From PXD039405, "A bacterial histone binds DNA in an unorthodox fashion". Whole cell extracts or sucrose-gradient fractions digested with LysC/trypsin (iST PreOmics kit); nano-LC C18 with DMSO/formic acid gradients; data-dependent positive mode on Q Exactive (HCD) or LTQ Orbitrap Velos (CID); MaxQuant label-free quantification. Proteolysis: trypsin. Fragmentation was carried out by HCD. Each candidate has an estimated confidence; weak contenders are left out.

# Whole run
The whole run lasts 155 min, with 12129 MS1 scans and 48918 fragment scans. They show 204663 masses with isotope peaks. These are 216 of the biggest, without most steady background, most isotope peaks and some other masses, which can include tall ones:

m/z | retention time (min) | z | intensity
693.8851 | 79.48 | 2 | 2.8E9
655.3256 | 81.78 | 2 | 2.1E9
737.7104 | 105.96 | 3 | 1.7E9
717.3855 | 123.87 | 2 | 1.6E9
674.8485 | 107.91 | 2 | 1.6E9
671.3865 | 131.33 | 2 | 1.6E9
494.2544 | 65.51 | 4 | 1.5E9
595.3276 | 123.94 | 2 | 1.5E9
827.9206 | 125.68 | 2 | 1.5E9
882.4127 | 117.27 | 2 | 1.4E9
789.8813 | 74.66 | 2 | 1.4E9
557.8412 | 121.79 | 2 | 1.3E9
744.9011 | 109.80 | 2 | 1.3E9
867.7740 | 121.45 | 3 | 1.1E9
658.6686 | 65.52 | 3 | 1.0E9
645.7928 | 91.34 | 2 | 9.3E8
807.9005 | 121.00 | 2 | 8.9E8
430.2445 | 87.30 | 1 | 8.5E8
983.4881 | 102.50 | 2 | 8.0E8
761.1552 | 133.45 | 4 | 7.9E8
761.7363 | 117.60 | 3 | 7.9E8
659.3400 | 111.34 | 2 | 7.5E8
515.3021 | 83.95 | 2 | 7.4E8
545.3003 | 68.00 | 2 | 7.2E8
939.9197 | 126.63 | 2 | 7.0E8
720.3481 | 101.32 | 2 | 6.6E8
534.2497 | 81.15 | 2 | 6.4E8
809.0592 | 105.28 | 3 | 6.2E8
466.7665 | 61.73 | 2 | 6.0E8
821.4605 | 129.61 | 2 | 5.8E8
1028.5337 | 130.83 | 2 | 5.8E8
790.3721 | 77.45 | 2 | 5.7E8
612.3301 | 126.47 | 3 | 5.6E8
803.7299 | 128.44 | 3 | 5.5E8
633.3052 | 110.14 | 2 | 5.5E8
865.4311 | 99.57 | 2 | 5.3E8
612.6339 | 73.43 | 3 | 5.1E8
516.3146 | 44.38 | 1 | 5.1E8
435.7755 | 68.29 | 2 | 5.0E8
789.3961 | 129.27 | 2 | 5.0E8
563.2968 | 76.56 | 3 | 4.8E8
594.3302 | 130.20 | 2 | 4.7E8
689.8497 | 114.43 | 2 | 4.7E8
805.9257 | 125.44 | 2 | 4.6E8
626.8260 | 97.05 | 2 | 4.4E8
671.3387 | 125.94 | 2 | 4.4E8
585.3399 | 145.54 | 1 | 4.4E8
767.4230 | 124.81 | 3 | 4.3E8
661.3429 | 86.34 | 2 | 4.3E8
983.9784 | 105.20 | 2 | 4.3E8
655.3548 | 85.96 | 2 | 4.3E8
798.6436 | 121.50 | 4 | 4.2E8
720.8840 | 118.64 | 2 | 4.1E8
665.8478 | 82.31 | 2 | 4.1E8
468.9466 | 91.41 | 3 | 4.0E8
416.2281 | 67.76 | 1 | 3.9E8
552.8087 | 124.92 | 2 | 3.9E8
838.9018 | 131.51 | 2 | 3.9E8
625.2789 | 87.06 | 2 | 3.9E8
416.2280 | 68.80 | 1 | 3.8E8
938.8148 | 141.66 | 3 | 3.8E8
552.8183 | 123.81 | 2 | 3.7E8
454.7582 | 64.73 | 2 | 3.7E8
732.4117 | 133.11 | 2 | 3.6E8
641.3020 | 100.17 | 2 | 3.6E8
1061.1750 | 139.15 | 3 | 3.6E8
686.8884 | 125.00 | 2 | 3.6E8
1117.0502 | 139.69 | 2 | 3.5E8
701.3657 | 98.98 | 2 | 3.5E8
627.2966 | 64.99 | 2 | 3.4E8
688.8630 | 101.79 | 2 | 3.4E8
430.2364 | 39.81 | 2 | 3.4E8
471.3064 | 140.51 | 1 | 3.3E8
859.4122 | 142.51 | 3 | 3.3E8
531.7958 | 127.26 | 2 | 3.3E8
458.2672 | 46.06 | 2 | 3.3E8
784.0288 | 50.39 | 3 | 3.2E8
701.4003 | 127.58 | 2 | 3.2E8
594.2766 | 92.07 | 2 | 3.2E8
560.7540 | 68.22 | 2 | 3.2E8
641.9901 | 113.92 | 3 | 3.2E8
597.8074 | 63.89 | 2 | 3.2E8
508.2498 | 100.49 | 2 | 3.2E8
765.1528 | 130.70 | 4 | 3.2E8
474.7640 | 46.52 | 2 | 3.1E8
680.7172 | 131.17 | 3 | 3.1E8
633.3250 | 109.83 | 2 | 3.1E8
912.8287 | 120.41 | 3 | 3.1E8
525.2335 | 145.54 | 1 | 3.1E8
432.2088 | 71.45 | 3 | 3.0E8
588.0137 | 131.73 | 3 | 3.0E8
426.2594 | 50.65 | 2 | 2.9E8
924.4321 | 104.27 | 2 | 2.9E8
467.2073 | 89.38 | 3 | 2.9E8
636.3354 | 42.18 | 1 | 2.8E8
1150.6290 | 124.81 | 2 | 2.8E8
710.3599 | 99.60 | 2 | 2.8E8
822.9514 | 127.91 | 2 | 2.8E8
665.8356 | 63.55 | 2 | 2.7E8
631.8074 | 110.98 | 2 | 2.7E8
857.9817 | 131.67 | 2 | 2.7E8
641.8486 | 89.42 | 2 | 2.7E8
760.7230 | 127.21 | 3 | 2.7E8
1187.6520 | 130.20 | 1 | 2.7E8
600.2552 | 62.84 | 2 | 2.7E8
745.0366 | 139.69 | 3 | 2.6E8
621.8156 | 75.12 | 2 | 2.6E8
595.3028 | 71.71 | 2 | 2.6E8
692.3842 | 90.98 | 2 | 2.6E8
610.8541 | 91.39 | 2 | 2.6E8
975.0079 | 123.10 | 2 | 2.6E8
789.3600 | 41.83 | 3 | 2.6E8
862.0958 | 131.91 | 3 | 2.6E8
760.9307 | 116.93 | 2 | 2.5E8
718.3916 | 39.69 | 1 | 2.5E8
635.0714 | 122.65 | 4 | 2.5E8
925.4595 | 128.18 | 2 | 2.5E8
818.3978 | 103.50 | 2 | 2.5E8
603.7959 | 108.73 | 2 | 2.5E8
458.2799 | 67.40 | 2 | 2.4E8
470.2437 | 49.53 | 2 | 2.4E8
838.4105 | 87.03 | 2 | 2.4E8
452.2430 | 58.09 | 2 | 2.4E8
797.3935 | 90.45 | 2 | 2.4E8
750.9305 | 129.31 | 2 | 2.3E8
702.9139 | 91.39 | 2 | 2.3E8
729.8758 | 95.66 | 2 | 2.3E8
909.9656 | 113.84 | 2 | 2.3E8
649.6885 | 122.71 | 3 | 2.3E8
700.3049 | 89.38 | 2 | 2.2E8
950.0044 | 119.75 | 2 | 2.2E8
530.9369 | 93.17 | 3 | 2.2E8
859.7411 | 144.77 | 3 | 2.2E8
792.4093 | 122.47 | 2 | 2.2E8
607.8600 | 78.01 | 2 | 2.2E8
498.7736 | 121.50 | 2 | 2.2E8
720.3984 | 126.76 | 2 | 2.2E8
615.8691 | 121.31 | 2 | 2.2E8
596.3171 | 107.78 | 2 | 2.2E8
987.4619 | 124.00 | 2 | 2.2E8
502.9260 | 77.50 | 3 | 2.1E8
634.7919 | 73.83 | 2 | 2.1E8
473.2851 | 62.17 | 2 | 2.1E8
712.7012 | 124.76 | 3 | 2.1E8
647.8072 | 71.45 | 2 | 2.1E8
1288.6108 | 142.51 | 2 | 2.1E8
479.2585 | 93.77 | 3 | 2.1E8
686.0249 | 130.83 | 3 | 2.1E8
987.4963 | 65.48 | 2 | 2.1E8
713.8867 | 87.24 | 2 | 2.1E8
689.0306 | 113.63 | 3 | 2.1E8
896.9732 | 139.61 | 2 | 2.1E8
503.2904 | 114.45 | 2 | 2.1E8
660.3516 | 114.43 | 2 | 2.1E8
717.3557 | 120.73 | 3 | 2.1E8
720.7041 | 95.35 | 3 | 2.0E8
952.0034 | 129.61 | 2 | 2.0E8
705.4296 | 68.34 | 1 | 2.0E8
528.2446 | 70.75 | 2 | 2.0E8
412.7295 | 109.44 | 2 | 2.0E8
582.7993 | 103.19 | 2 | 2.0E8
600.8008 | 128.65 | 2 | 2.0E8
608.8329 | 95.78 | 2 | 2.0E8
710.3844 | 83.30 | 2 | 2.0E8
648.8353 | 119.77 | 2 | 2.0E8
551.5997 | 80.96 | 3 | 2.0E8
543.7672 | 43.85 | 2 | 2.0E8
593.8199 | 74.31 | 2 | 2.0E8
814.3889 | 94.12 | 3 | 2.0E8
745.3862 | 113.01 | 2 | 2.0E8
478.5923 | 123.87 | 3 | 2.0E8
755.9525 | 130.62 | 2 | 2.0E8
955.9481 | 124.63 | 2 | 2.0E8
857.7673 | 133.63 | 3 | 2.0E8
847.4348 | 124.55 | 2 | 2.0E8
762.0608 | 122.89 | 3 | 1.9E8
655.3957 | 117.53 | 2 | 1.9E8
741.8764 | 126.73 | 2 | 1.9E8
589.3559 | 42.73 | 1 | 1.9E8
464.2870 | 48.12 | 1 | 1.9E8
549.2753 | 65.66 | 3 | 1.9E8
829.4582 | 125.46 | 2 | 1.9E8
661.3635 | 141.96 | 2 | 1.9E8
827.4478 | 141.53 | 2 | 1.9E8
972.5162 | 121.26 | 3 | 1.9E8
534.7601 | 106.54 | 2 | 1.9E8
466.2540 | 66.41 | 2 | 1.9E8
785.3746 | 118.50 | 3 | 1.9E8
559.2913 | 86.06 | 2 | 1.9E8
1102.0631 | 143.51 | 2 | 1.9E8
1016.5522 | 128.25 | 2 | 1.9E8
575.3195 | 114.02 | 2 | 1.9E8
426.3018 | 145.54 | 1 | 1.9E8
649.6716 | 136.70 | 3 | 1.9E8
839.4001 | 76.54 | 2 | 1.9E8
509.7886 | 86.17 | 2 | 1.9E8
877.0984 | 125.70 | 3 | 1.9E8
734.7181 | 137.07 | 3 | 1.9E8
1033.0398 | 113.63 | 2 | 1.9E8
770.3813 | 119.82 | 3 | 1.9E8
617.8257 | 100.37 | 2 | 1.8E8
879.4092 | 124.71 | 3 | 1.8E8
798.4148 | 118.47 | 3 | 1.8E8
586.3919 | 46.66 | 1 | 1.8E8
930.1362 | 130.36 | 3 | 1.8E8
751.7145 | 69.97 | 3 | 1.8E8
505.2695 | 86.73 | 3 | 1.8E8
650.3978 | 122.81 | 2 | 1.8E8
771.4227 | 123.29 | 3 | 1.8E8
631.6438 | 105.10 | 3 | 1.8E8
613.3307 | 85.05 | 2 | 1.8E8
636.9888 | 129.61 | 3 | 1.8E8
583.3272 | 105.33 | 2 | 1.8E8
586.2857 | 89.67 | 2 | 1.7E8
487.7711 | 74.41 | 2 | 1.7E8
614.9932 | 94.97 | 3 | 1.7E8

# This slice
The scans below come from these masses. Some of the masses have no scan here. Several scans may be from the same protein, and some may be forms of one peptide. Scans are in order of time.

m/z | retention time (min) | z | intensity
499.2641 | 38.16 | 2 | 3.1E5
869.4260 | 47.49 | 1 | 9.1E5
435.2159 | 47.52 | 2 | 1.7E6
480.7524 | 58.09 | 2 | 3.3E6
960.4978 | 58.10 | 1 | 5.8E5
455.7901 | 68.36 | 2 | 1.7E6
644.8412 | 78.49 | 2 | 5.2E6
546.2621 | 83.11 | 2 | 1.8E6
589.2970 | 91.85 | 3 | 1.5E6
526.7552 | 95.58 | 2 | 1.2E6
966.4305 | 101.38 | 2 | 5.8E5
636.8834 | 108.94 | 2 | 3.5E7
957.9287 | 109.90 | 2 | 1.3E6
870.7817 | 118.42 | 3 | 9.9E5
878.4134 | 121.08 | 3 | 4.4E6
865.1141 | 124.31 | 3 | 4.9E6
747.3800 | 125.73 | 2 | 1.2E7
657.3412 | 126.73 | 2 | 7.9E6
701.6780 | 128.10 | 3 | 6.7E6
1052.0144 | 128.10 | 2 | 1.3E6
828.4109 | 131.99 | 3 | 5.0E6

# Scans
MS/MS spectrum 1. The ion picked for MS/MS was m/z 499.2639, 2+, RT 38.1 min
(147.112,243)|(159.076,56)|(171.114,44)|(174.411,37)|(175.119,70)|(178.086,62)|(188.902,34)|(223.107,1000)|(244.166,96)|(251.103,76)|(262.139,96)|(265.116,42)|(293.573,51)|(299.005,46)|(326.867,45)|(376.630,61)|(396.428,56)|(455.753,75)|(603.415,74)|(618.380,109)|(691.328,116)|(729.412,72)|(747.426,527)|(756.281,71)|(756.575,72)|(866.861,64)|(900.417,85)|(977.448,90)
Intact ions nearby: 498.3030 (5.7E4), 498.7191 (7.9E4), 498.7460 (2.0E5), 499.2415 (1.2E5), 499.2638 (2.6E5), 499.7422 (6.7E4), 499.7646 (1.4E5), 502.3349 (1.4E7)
Interpreted peaks: 147.112 y1; 618.380 y5; 747.426 y6; 455.753 y7²⁺; 251.103 b2; 729.412 y6-H2O; 223.107 a2
What it could be: {"SYEETLKK": "fair"}
Protein: histidine kinase (Bd1657, Q6MMH4), if the peptide is right

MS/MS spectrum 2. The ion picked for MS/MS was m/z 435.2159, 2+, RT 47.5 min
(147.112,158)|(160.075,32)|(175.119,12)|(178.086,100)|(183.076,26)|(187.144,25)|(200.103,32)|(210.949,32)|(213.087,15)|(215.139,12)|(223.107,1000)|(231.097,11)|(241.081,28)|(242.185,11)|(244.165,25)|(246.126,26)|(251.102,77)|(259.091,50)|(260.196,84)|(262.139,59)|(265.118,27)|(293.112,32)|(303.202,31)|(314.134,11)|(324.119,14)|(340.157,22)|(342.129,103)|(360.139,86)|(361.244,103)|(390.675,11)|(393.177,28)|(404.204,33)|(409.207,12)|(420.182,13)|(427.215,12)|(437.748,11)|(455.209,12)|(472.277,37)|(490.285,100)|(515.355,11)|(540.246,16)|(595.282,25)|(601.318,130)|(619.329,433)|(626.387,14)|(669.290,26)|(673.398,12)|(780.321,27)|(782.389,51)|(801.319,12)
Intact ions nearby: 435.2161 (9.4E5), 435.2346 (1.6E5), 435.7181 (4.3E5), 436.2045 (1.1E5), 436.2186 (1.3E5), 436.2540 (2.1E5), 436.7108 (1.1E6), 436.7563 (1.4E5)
Interpreted peaks: 147.112 y1; 260.196 y2; 361.244 y3; 490.285 y4; 619.329 y5; 782.389 y6; 251.102 b2; 242.185 y2-H2O; 472.277 y4-H2O; 601.318 y5-H2O; 223.107 a2; 187.144 int(TL-CO); 213.087 int(ET-H2O); 215.139 int(TL); 231.097 int(ET); 241.081 int(EE-H2O); 259.091 int(EE); 265.118 int(YE-CO); 293.112 int(YE); 342.129 int(EET-H2O); 360.139 int(EET)
What it could be: {"SYEETLK": "firm"}
Protein: histidine kinase (Bd1657, Q6MMH4)

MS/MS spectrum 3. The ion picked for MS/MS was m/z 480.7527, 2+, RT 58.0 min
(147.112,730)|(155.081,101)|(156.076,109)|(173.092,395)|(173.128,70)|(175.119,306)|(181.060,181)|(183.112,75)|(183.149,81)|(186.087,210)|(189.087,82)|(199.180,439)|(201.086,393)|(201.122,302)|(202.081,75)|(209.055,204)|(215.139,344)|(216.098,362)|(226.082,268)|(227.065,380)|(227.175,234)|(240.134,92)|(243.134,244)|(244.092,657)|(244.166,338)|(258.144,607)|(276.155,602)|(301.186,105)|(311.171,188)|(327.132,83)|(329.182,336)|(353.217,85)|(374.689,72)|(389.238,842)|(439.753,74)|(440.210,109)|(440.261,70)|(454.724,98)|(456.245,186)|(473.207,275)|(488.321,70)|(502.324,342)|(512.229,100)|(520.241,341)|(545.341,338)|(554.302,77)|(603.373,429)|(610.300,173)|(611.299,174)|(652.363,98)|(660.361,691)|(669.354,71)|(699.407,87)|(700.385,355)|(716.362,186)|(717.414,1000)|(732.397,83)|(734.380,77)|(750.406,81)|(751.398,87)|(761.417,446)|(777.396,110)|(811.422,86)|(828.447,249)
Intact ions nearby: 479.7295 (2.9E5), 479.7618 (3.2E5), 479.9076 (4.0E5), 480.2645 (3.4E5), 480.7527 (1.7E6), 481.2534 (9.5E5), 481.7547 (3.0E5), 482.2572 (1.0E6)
Interpreted peaks: 147.112 y1; 276.155 y2; 389.238 y3; 502.324 y4; 603.373 y5; 717.414 y6; 244.092 b2; 258.144 y2-H2O; 699.407 y6-H2O; 700.385 y6-NH3; 828.447 y7-NH3; 226.082 b2-H2O; 227.065 b2-NH3; 216.098 a2; 199.180 int(LL-CO); 215.139 int(TL); 227.175 int(LL); 243.134 int(LE); 311.171 int(NTL-H2O); 329.182 int(NTL)
What it could be: {"DQNTLLEK": "firm"}
Protein: histidine kinase (Bd1657, Q6MMH4)

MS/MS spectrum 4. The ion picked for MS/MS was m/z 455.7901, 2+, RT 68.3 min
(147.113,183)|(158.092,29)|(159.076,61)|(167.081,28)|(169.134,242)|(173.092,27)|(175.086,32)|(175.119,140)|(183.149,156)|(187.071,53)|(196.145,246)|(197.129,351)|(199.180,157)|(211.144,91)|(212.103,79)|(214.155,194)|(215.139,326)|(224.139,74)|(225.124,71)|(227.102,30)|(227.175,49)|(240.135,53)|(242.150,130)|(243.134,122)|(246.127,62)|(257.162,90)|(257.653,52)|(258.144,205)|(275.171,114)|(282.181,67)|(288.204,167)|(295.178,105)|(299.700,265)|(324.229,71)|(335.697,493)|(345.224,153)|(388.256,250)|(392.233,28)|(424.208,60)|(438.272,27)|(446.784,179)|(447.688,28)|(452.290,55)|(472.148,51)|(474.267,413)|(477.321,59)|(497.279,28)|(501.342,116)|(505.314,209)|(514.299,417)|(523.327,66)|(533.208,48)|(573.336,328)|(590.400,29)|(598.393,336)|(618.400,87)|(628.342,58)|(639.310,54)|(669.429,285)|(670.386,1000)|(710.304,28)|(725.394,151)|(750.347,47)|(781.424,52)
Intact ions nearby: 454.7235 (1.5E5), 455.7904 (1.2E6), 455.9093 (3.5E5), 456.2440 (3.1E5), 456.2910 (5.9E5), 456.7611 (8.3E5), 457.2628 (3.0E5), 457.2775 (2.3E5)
Interpreted peaks: 147.113 y1; 275.171 y2; 388.256 y3; 501.342 y4; 598.393 y5; 299.700 y5²⁺; 669.429 y6; 242.150 b2; 523.327 b5; 257.162 y2-H2O; 258.144 y2-NH3; 224.139 b2-H2O; 225.124 b2-NH3; 295.178 b3-H2O; 392.233 b4-H2O; 505.314 b5-H2O; 618.400 b6-H2O; 214.155 a2; 446.784 prec-H2O²⁺; 282.181 int(IAP); 324.229 int(PIL); 452.290 int(PILQ)
What it could be: {"QIAPILQK": "firm"}
Protein: Penicillin-binding protein (Bd0141, Q6MRE6)
Another precursor seems to contribute: LEPVEGLR, 2+, precursor 456.76. Ions: 175.119 y1; 243.134 b2; 288.204 y2; 345.224 y3; 474.267 y4; 573.336 y5; 670.386 y6

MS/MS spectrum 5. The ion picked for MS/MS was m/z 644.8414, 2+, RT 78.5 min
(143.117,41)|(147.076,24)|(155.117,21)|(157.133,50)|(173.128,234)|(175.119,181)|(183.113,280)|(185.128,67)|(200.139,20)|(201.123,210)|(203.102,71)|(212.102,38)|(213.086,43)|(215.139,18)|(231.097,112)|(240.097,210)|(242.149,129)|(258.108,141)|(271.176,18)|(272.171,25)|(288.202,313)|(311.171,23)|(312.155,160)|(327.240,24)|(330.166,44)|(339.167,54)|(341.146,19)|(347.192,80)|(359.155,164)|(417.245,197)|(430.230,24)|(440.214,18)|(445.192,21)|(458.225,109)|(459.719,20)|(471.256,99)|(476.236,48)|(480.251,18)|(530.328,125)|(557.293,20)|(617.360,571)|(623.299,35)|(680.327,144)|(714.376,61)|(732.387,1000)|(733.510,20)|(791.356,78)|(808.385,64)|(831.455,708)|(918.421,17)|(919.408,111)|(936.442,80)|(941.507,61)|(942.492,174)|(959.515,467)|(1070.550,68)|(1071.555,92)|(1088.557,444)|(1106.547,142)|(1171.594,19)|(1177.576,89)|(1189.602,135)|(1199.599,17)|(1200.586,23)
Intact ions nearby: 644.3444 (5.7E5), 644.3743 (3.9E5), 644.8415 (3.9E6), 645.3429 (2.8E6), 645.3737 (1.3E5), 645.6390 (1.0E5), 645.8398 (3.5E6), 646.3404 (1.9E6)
Interpreted peaks: 175.119 y1; 288.202 y2; 417.245 y3; 530.328 y4; 617.360 y5; 732.387 y6; 831.455 y7; 959.515 y8; 1088.557 y9; 1189.602 y10; 201.123 b2; 330.166 b3; 458.225 b4; 557.293 b5; 271.176 y2-NH3; 714.376 y6-H2O; 941.507 y8-H2O; 942.492 y8-NH3; 471.256 y8-H2O²⁺; 1070.550 y9-H2O; 1171.594 y10-H2O; 183.113 b2-H2O; 312.155 b3-H2O; 440.214 b4-H2O; 173.128 a2; 430.230 a4; 203.102 int(TE-CO); 213.086 int(TE-H2O); 231.097 int(TE); 240.097 int(EQ-H2O); 258.108 int(EQ); 341.146 int(TEQ-H2O); 359.155 int(TEQ); 445.192 int(DSIE)
What it could be: {"VTEQVDSIEIR": "firm"}
Protein: histidine kinase (Bd1657, Q6MMH4)

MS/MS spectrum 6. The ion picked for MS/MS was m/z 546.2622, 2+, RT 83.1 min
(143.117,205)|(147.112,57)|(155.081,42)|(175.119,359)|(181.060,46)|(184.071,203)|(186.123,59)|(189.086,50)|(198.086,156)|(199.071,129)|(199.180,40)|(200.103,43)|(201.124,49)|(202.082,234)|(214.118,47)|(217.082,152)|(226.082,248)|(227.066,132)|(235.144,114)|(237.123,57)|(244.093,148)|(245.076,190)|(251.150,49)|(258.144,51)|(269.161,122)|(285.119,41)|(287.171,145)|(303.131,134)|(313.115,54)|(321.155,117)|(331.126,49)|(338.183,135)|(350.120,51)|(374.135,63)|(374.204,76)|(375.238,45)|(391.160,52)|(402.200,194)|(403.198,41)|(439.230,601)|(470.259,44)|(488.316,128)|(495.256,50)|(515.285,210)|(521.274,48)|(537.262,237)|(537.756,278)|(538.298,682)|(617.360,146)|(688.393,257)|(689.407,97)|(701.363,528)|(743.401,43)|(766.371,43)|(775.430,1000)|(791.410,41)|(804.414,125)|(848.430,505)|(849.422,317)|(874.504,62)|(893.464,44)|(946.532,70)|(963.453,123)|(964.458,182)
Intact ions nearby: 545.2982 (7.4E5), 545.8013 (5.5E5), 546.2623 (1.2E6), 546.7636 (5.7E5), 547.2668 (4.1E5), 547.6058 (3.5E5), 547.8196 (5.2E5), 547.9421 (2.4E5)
Interpreted peaks: 175.119 y1; 338.183 y2; 439.230 y3; 538.298 y4; 701.363 y5; 848.430 y6; 963.453 y7; 244.093 b2; 391.160 b3; 321.155 y2-NH3; 521.274 y4-NH3; 226.082 b2-H2O; 227.066 b2-NH3; 374.135 b3-NH3; 537.262 prec-H2O²⁺; 201.124 int(VT)
What it could be: {"QDFYVTYR": "firm"}
Protein: histidine kinase (Bd1657, Q6MMH4)
Another precursor seems to contribute: GSGISAEILSR, 2+, precursor 545.30. Ions: 202.082 b3; 375.238 y3; 402.200 b5; 488.316 y4; 617.360 y5; 688.393 y6; 775.430 y7

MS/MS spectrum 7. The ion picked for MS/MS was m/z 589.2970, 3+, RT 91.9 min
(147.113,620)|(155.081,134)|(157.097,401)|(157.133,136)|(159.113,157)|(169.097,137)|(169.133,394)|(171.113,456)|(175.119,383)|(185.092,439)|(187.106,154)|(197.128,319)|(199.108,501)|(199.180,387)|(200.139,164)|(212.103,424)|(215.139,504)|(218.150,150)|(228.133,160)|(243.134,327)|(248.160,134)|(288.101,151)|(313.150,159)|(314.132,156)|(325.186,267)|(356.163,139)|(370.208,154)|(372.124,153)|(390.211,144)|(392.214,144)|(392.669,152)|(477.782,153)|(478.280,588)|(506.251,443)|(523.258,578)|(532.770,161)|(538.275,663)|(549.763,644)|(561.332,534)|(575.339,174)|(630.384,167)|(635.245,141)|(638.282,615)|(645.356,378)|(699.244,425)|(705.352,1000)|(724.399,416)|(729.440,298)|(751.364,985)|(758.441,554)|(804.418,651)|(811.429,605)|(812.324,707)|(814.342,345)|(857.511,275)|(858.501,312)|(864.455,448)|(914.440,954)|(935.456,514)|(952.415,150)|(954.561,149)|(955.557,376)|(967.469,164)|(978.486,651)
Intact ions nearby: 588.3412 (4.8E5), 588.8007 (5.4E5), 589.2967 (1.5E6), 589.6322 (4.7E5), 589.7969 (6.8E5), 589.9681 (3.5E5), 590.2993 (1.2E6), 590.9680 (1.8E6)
Interpreted peaks: 147.113 y1; 645.356 y6; 758.441 y7; 857.511 y8; 954.561 y9; 477.782 y9²⁺; 699.244 b6; 812.324 b7; 635.245 b6-CH4SO
What it could be: {"SM(+15.99)HPDDIPVLNAAIEK": "good"}
Protein: histidine kinase (Bd1657, Q6MMH4)

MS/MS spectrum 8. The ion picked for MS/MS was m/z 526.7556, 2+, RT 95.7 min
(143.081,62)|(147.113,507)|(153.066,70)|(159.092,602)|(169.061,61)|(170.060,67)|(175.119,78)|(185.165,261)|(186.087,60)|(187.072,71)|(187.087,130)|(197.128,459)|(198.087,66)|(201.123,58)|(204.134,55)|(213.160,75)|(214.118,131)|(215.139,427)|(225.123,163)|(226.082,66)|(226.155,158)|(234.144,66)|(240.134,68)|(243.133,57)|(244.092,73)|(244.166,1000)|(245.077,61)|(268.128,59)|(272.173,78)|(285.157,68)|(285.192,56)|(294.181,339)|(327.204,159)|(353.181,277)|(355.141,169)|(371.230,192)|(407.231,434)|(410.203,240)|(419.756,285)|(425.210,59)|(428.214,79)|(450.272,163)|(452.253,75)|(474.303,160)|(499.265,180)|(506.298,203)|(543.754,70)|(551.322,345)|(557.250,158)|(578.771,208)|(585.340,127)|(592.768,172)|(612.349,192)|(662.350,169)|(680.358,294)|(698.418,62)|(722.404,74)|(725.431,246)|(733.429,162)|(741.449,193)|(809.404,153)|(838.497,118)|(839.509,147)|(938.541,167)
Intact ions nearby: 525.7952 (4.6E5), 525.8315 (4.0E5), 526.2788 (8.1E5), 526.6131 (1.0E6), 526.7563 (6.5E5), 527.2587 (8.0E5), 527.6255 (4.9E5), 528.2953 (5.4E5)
Interpreted peaks: 147.113 y1; 294.181 y2; 450.272 y4; 551.322 y5; 680.358 y6; 187.072 b2; 662.350 y6-H2O; 425.210 y7-NH3²⁺; 169.061 b2-H2O; 355.141 b3-H2O; 159.092 imm W
What it could be: {"EGWETGVFK": "firm"}
Protein: Penicillin-binding protein (Bd0141, Q6MRE6)

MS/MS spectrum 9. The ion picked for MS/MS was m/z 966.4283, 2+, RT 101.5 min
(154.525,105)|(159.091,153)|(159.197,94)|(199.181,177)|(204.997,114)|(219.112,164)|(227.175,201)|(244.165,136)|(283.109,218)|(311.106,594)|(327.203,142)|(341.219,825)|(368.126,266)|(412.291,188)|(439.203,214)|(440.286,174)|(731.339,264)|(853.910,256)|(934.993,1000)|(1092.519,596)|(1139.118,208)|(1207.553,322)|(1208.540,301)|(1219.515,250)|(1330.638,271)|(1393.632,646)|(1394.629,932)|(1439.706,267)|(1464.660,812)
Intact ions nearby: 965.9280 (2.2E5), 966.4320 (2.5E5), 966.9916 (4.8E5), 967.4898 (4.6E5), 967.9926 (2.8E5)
Interpreted peaks: 1092.519 y9; 1207.553 y10; 1393.632 y11; 1464.660 y12; 311.106 b2; 368.126 b3; 283.109 a2; 159.091 imm W; 1394.629 y11 iso1
What it could be: {"M(+15.99)YGVAWDSTEEIQTER isolated at M+1": "good"}
Protein: histidine kinase (Bd1657, Q6MMH4)

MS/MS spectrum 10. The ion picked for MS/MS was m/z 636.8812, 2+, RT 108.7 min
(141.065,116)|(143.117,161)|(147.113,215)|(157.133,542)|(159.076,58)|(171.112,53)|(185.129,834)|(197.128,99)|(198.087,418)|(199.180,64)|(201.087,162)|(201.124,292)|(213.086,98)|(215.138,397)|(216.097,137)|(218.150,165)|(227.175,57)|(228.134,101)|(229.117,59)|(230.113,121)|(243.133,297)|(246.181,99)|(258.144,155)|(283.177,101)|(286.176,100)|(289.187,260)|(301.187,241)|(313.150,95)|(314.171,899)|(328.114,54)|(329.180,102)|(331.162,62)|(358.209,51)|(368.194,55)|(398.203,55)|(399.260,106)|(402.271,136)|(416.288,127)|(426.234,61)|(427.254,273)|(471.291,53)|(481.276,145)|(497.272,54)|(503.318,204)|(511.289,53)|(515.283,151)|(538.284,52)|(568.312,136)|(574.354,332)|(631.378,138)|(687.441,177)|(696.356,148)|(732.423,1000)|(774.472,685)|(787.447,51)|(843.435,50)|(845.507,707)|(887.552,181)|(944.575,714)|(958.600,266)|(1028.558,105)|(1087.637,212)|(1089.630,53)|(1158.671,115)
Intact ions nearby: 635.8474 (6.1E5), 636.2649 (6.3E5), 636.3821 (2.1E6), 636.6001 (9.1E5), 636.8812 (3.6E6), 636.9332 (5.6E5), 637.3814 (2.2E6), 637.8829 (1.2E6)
Interpreted peaks: 147.113 y1; 246.181 y2; 416.288 y4; 574.354 y6; 687.441 y7; 774.472 y8; 887.552 y9; 944.575 y10; 159.076 b2; 216.097 b3; 329.180 b4; 399.260 y4-NH3; 141.065 b2-H2O; 198.087 b3-H2O; 368.194 b5-H2O; 481.276 b6-H2O; 568.312 b7-H2O; 301.187 a4; 228.134 int(GLG); 258.144 int(GLS)
What it could be: {"GTGLGLSISAGIVK": "firm"}
Protein: histidine kinase (Bd1657, Q6MMH4)

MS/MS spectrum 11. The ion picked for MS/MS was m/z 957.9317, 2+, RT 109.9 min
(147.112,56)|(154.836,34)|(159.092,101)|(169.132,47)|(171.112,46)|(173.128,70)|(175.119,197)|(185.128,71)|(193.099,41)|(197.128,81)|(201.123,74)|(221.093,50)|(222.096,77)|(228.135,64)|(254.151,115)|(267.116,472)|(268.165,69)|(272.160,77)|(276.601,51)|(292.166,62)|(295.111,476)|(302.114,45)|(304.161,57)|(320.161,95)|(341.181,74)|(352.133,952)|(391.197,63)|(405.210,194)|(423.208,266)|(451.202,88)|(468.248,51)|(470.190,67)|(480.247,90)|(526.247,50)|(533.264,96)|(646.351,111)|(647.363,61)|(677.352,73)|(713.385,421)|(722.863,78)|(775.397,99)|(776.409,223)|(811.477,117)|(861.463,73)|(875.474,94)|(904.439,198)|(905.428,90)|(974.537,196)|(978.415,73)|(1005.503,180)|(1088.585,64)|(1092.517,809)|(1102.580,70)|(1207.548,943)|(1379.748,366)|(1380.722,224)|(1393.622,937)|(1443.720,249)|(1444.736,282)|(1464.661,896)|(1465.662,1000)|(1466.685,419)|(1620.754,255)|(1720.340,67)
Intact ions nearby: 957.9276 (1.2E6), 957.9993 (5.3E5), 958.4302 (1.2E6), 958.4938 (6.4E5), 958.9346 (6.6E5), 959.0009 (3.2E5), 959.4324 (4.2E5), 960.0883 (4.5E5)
Interpreted peaks: 175.119 y1; 304.161 y2; 405.210 y3; 533.264 y4; 646.351 y5; 775.397 y6; 904.439 y7; 1092.517 y9; 1207.548 y10; 1393.622 y11; 1464.661 y12; 1620.754 y14; 295.111 b2; 352.133 b3; 451.202 b4; 267.116 a2; 423.208 a4; 171.112 int(VA); 193.099 int(YG-CO); 221.093 int(YG); 228.135 int(GVA); 302.114 int(WD); 320.161 int(YGV); 391.197 int(YGVA); 159.092 imm W; 1465.662 y12 iso1
What it could be: {"MYGVAWDSTEEIQTER": "firm"}
Protein: histidine kinase (Bd1657, Q6MMH4)

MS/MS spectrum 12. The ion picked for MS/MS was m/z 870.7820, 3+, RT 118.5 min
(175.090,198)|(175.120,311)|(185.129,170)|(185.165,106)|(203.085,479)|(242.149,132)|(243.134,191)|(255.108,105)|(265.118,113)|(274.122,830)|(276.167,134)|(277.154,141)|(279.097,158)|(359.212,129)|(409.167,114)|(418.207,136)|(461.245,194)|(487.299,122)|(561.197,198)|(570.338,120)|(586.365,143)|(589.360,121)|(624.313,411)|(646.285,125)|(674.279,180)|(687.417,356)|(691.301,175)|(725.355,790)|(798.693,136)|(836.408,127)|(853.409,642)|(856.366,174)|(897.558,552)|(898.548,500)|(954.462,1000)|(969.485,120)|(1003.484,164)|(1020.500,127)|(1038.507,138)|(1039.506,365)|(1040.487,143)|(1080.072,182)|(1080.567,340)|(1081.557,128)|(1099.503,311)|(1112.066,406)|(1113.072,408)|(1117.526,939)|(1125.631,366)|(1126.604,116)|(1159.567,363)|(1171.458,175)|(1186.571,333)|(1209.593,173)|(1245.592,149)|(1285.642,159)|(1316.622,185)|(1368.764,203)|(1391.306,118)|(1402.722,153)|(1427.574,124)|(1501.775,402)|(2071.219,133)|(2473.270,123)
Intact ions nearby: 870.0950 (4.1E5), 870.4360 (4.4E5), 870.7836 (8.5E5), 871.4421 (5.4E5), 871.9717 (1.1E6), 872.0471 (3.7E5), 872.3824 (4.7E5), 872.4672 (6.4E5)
Interpreted peaks: 175.120 y1; 487.299 y4; 586.365 y5; 687.417 y6; 897.558 y8; 1125.631 y10; 1112.066 y21²⁺; 203.085 b2; 274.122 b3; 1080.072 y21-CH4SO²⁺; 1003.484 b20-H2O²⁺; 1209.593 b24-NH3²⁺; 175.090 a2; 242.149 int(ALG); 1080.567 y21-CH4SO²⁺ iso1
What it could be: {"MAALGEM(+15.99)SGGIAHEINNPLTVIQAR isolated at M+1": "good"}
Protein: histidine kinase (Bd1657, Q6MMH4)

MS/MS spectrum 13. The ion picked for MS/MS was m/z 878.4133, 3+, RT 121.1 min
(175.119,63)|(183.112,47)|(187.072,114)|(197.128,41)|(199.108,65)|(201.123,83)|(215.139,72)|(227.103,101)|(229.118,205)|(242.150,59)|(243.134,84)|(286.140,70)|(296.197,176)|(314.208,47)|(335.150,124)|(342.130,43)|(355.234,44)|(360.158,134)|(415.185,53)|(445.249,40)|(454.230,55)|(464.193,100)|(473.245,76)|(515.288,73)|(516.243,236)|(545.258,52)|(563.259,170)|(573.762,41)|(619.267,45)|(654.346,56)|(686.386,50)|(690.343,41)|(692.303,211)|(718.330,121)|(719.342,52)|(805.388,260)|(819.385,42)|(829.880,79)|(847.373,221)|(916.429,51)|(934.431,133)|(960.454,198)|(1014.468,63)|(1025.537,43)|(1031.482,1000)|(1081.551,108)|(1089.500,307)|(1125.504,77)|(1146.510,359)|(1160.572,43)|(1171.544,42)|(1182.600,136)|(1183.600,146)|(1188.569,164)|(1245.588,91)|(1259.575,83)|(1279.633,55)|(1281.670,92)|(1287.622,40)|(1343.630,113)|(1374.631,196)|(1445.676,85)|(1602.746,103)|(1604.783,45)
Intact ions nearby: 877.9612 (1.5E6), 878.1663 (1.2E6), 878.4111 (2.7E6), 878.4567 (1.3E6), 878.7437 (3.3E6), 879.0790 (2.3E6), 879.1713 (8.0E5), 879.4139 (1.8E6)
Interpreted peaks: 175.119 y1; 335.150 y2; 464.193 y3; 563.259 y4; 692.303 y5; 805.388 y6; 934.431 y7; 1031.482 y8; 516.243 y8²⁺; 1146.510 y9; 573.762 y9²⁺; 619.267 b5; 718.330 b6; 847.373 b7; 960.454 b8; 1089.500 b9; 545.258 b9²⁺; 1188.569 b10; 1245.588 b11; 1374.631 b12; 1602.746 b14; 415.185 b7-H2O²⁺; 1171.544 b10-NH3; 1160.572 a10; 187.072 int(GE); 199.108 int(PE-CO); 201.123 int(VE-CO); 215.139 int(EI-CO); 227.103 int(PE); 229.118 int(VE); 243.134 int(EI); 286.140 int(GVE); 342.130 int(DPE)
What it could be: {"FYNHGVEIEVGEIDPELEVEC(+57.02)R": "firm"}
Protein: histidine kinase (Bd1657, Q6MMH4)

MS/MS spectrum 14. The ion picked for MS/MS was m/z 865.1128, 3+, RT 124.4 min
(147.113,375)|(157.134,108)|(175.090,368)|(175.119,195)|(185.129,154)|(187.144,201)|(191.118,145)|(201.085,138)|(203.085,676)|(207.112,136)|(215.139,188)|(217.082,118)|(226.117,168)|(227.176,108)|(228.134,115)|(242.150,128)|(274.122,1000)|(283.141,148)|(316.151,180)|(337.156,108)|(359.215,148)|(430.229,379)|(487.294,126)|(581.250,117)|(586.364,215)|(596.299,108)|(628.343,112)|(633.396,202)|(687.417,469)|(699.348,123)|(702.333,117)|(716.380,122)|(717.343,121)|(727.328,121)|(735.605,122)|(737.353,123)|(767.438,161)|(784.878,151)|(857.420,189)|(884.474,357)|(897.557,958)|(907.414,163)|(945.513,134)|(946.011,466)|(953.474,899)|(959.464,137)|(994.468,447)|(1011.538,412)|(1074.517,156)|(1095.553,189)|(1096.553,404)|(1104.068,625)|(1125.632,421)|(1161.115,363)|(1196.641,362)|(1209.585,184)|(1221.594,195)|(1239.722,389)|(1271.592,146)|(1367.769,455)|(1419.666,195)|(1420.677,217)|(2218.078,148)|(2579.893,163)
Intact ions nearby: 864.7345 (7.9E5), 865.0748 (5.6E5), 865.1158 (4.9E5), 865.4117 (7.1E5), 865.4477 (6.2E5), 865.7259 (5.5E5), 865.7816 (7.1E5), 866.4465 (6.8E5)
Interpreted peaks: 175.119 y1; 487.294 y4; 586.364 y5; 687.417 y6; 897.557 y8; 1125.632 y10; 1367.769 y12; 945.513 y18²⁺; 1104.068 y21²⁺; 203.085 b2; 274.122 b3; 1095.553 y21-NH3²⁺; 175.090 a2; 228.134 int(GGI); 242.150 int(ALG)
What it could be: {"MAALGEMSGGIAHEINNPLTVIQAR": "good"}
Protein: histidine kinase (Bd1657, Q6MMH4)

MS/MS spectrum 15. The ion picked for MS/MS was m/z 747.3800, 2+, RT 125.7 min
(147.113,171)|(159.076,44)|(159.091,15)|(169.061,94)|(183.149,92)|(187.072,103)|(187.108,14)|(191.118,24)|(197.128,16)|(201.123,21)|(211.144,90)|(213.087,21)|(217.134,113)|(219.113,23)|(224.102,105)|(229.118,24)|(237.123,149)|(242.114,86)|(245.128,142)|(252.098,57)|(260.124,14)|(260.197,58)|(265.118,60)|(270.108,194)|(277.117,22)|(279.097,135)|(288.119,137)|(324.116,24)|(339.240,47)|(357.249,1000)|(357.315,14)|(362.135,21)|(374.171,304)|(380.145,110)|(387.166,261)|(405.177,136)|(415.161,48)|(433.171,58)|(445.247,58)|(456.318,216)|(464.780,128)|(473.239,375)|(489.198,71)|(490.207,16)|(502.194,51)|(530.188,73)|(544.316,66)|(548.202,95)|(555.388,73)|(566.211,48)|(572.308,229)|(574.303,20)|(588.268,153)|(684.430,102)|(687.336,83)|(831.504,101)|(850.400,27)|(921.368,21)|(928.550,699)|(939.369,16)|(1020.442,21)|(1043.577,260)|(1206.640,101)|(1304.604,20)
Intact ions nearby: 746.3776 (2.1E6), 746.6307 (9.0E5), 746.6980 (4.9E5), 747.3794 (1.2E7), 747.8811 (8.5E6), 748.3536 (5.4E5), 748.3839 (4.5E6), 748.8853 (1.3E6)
Interpreted peaks: 147.113 y1; 260.197 y2; 357.249 y3; 456.318 y4; 555.388 y5; 684.430 y6; 831.504 y7; 928.550 y8; 464.780 y8²⁺; 1043.577 y9; 1206.640 y10; 187.072 b2; 288.119 b3; 566.211 b5; 939.369 b8; 339.240 y3-H2O; 169.061 b2-H2O; 270.108 b3-H2O; 433.171 b4-H2O; 548.202 b5-H2O; 921.368 b8-H2O; 159.076 a2; 260.124 a3; 183.149 int(PL-CO); 197.128 int(VP); 201.123 int(EV-CO); 211.144 int(PL); 213.087 int(DP); 217.134 int(PF-CO); 229.118 int(EV); 237.123 int(TY-CO); 245.128 int(PF); 265.118 int(TY); 277.117 int(FE); 279.097 int(YD); 362.135 int(TYD-H2O); 374.171 int(PFE); 380.145 int(TYD); 473.239 int(PFEV); 489.198 int(DPFE); 572.308 int(PFEVV)
What it could be: {"EGTYDPFEVVPLK": "firm"}
Protein: histidine kinase (Bd1657, Q6MMH4)

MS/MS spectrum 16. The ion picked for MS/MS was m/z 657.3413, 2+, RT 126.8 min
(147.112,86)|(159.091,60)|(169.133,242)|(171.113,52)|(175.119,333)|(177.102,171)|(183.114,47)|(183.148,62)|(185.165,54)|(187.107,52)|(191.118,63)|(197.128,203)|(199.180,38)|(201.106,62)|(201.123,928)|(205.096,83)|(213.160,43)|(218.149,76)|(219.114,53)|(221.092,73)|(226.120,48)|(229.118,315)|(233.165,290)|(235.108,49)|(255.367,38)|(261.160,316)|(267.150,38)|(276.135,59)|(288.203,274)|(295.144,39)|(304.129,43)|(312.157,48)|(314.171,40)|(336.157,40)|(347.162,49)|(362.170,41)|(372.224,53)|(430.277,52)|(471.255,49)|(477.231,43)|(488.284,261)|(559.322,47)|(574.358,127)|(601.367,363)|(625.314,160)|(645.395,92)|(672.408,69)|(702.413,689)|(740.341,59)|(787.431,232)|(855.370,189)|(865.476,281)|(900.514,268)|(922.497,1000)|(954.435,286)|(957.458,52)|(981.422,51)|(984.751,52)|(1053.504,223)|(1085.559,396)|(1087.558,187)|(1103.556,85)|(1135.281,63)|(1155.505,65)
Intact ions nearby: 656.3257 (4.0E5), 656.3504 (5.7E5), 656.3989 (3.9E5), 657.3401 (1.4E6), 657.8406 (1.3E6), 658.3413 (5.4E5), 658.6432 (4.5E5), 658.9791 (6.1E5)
Interpreted peaks: 175.119 y1; 288.203 y2; 488.284 y4; 601.367 y5; 702.413 y6; 865.476 y7; 922.497 y8; 1085.559 y9; 229.118 b2; 471.255 y4-NH3; 201.123 a2; 221.092 int(YG); 314.171 int(LAE)
What it could be: {"DLYGYTLAELR": "firm"}
Protein: histidine kinase (Bd1657, Q6MMH4)

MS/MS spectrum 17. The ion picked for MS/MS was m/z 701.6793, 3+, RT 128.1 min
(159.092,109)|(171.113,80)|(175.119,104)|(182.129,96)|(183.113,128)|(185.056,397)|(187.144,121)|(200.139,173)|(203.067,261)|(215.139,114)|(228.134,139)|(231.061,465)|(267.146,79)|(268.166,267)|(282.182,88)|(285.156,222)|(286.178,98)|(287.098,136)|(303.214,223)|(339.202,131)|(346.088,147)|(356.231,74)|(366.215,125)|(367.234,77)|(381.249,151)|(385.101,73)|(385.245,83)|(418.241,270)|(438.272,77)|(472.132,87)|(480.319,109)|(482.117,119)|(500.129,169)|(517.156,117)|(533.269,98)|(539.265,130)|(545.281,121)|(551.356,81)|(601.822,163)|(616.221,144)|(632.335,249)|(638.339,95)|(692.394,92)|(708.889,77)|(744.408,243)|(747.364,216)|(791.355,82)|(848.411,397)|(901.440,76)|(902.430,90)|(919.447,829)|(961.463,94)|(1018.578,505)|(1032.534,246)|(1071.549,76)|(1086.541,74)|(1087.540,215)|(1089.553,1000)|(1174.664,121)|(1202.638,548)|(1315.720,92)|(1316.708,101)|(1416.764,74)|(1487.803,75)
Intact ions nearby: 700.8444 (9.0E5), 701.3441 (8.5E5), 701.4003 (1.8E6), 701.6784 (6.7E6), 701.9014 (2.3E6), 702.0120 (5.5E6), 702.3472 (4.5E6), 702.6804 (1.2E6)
Interpreted peaks: 303.214 y2; 418.241 y3; 533.269 y4; 632.335 y5; 747.364 y6; 848.411 y7; 919.447 y8; 1032.534 y9; 1089.553 y10; 545.281 y10²⁺; 1202.638 y11; 601.822 y11²⁺; 1315.720 y12; 1416.764 y13; 708.889 y13²⁺; 1487.803 y14; 744.408 y14²⁺; 231.061 b2; 346.088 b3; 517.156 b5; 616.221 b6; 901.440 y8-H2O; 1071.549 y10-H2O; 385.101 b4-H2O; 500.129 b5-NH3; 203.067 a2; 171.113 int(VA); 187.144 int(TI-CO); 215.139 int(TI); 268.166 int(ATI-H2O); 286.178 int(ATI); 287.098 int(DGN); 385.245 int(VATI)
What it could be: {"DDDGNVATILGIATDVDDRK": "firm"}
Protein: histidine kinase (Bd1657, Q6MMH4)
Another precursor seems to contribute: QVGVPALVVFMNK, 2+, precursor 701.40. Ions: 228.134 b2; 285.156 b3; 539.265 y4; 1018.578 y9; 1174.664 y11

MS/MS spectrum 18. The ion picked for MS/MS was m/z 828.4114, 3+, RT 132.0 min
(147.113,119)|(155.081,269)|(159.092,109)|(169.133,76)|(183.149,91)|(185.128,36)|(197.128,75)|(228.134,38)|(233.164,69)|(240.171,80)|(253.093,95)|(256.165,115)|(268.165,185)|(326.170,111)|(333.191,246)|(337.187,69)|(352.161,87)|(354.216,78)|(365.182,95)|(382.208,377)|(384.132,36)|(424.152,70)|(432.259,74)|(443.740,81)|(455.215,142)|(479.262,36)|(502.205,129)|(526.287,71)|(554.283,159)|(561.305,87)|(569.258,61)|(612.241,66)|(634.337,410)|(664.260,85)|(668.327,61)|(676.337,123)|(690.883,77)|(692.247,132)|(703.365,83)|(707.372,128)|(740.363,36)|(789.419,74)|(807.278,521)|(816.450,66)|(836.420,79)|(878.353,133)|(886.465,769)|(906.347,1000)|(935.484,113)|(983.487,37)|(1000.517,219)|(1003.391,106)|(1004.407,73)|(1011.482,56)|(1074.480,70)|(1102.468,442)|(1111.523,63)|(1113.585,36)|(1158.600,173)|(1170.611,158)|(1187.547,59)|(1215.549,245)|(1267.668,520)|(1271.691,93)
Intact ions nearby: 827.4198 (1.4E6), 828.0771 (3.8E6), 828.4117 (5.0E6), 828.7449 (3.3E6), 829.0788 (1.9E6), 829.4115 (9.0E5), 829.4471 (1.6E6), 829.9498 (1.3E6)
Interpreted peaks: 147.113 y1; 333.191 y2; 432.259 y3; 561.305 y4; 676.337 y5; 789.419 y6; 886.465 y7; 443.740 y7²⁺; 1000.517 y8; 1113.585 y9; 1170.611 y10; 1267.668 y11; 634.337 y11²⁺; 690.883 y12²⁺; 424.152 b3; 692.247 b5; 807.278 b6; 906.347 b7; 1003.391 b8; 502.205 b8²⁺; 1102.468 b9; 1215.549 b10; 983.487 y8-NH3; 664.260 a5; 878.353 a7; 1074.480 a9; 155.081 int(PG); 169.133 int(VP-CO); 197.128 int(VP); 228.134 int(LN); 253.093 int(HD); 268.165 int(LPG); 326.170 int(PLD); 352.161 int(HDV); 382.208 int(PGLN); 384.132 int(MHD); 455.215 int(PLDE); 479.262 int(PGLNP); 554.283 int(PLDEV); 740.363 int(PLDEVW); 159.092 imm W
What it could be: {"MYEMHDVPVLPGLNPLDEVWK isolated at M+1": "firm"}
Protein: histidine kinase (Bd1657, Q6MMH4)

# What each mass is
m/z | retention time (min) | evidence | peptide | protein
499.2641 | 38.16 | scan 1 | SYEETLKK (uncertain) | histidine kinase (Q6MMH4), if the peptide is right
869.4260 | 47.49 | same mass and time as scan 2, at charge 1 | SYEETLK | histidine kinase (Q6MMH4)
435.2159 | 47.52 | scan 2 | SYEETLK | histidine kinase (Q6MMH4)
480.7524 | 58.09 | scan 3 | DQNTLLEK | histidine kinase (Q6MMH4)
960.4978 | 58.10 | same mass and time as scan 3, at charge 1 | DQNTLLEK | histidine kinase (Q6MMH4)
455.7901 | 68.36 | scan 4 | QIAPILQK | Penicillin-binding protein (Q6MRE6)
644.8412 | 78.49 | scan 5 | VTEQVDSIEIR | histidine kinase (Q6MMH4)
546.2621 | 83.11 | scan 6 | QDFYVTYR | histidine kinase (Q6MMH4)
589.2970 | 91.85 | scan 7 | SM(+15.99)HPDDIPVLNAAIEK | histidine kinase (Q6MMH4)
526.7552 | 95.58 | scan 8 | EGWETGVFK | Penicillin-binding protein (Q6MRE6)
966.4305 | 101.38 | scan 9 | M(+15.99)YGVAWDSTEEIQTER isolated at M+1 | histidine kinase (Q6MMH4)
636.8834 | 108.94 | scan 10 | GTGLGLSISAGIVK | histidine kinase (Q6MMH4)
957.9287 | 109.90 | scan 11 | MYGVAWDSTEEIQTER | histidine kinase (Q6MMH4)
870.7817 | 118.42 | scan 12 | MAALGEM(+15.99)SGGIAHEINNPLTVIQAR isolated at M+1 | histidine kinase (Q6MMH4)
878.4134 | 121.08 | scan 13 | FYNHGVEIEVGEIDPELEVEC(+57.02)R | histidine kinase (Q6MMH4)
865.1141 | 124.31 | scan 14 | MAALGEMSGGIAHEINNPLTVIQAR | histidine kinase (Q6MMH4)
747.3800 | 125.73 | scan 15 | EGTYDPFEVVPLK | histidine kinase (Q6MMH4)
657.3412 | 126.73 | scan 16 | DLYGYTLAELR | histidine kinase (Q6MMH4)
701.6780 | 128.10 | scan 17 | DDDGNVATILGIATDVDDRK | histidine kinase (Q6MMH4)
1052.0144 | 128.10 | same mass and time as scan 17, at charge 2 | DDDGNVATILGIATDVDDRK | histidine kinase (Q6MMH4)
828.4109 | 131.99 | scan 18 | MYEMHDVPVLPGLNPLDEVWK isolated at M+1 | histidine kinase (Q6MMH4)

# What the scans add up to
- Scans 2, 3, 5, 6, 7, 9, 10, 11, 12, 13, 14, 15, 16, 17 and 18: 13 peptides of histidine kinase (Bd1657, Q6MMH4). These scans cover residues 8-15, 43-53, 63-78, 114-140, 173-193, 215-222, 248-263, 278-302, 347-359, 373-394, 425-435 and 464-477 of its 509 residues. Scan 1 may belong here too.
- Scans 4 and 8: 2 peptides of Penicillin-binding protein (Bd0141, Q6MRE6). These scans cover residues 58-65 and 92-100 of its 277 residues.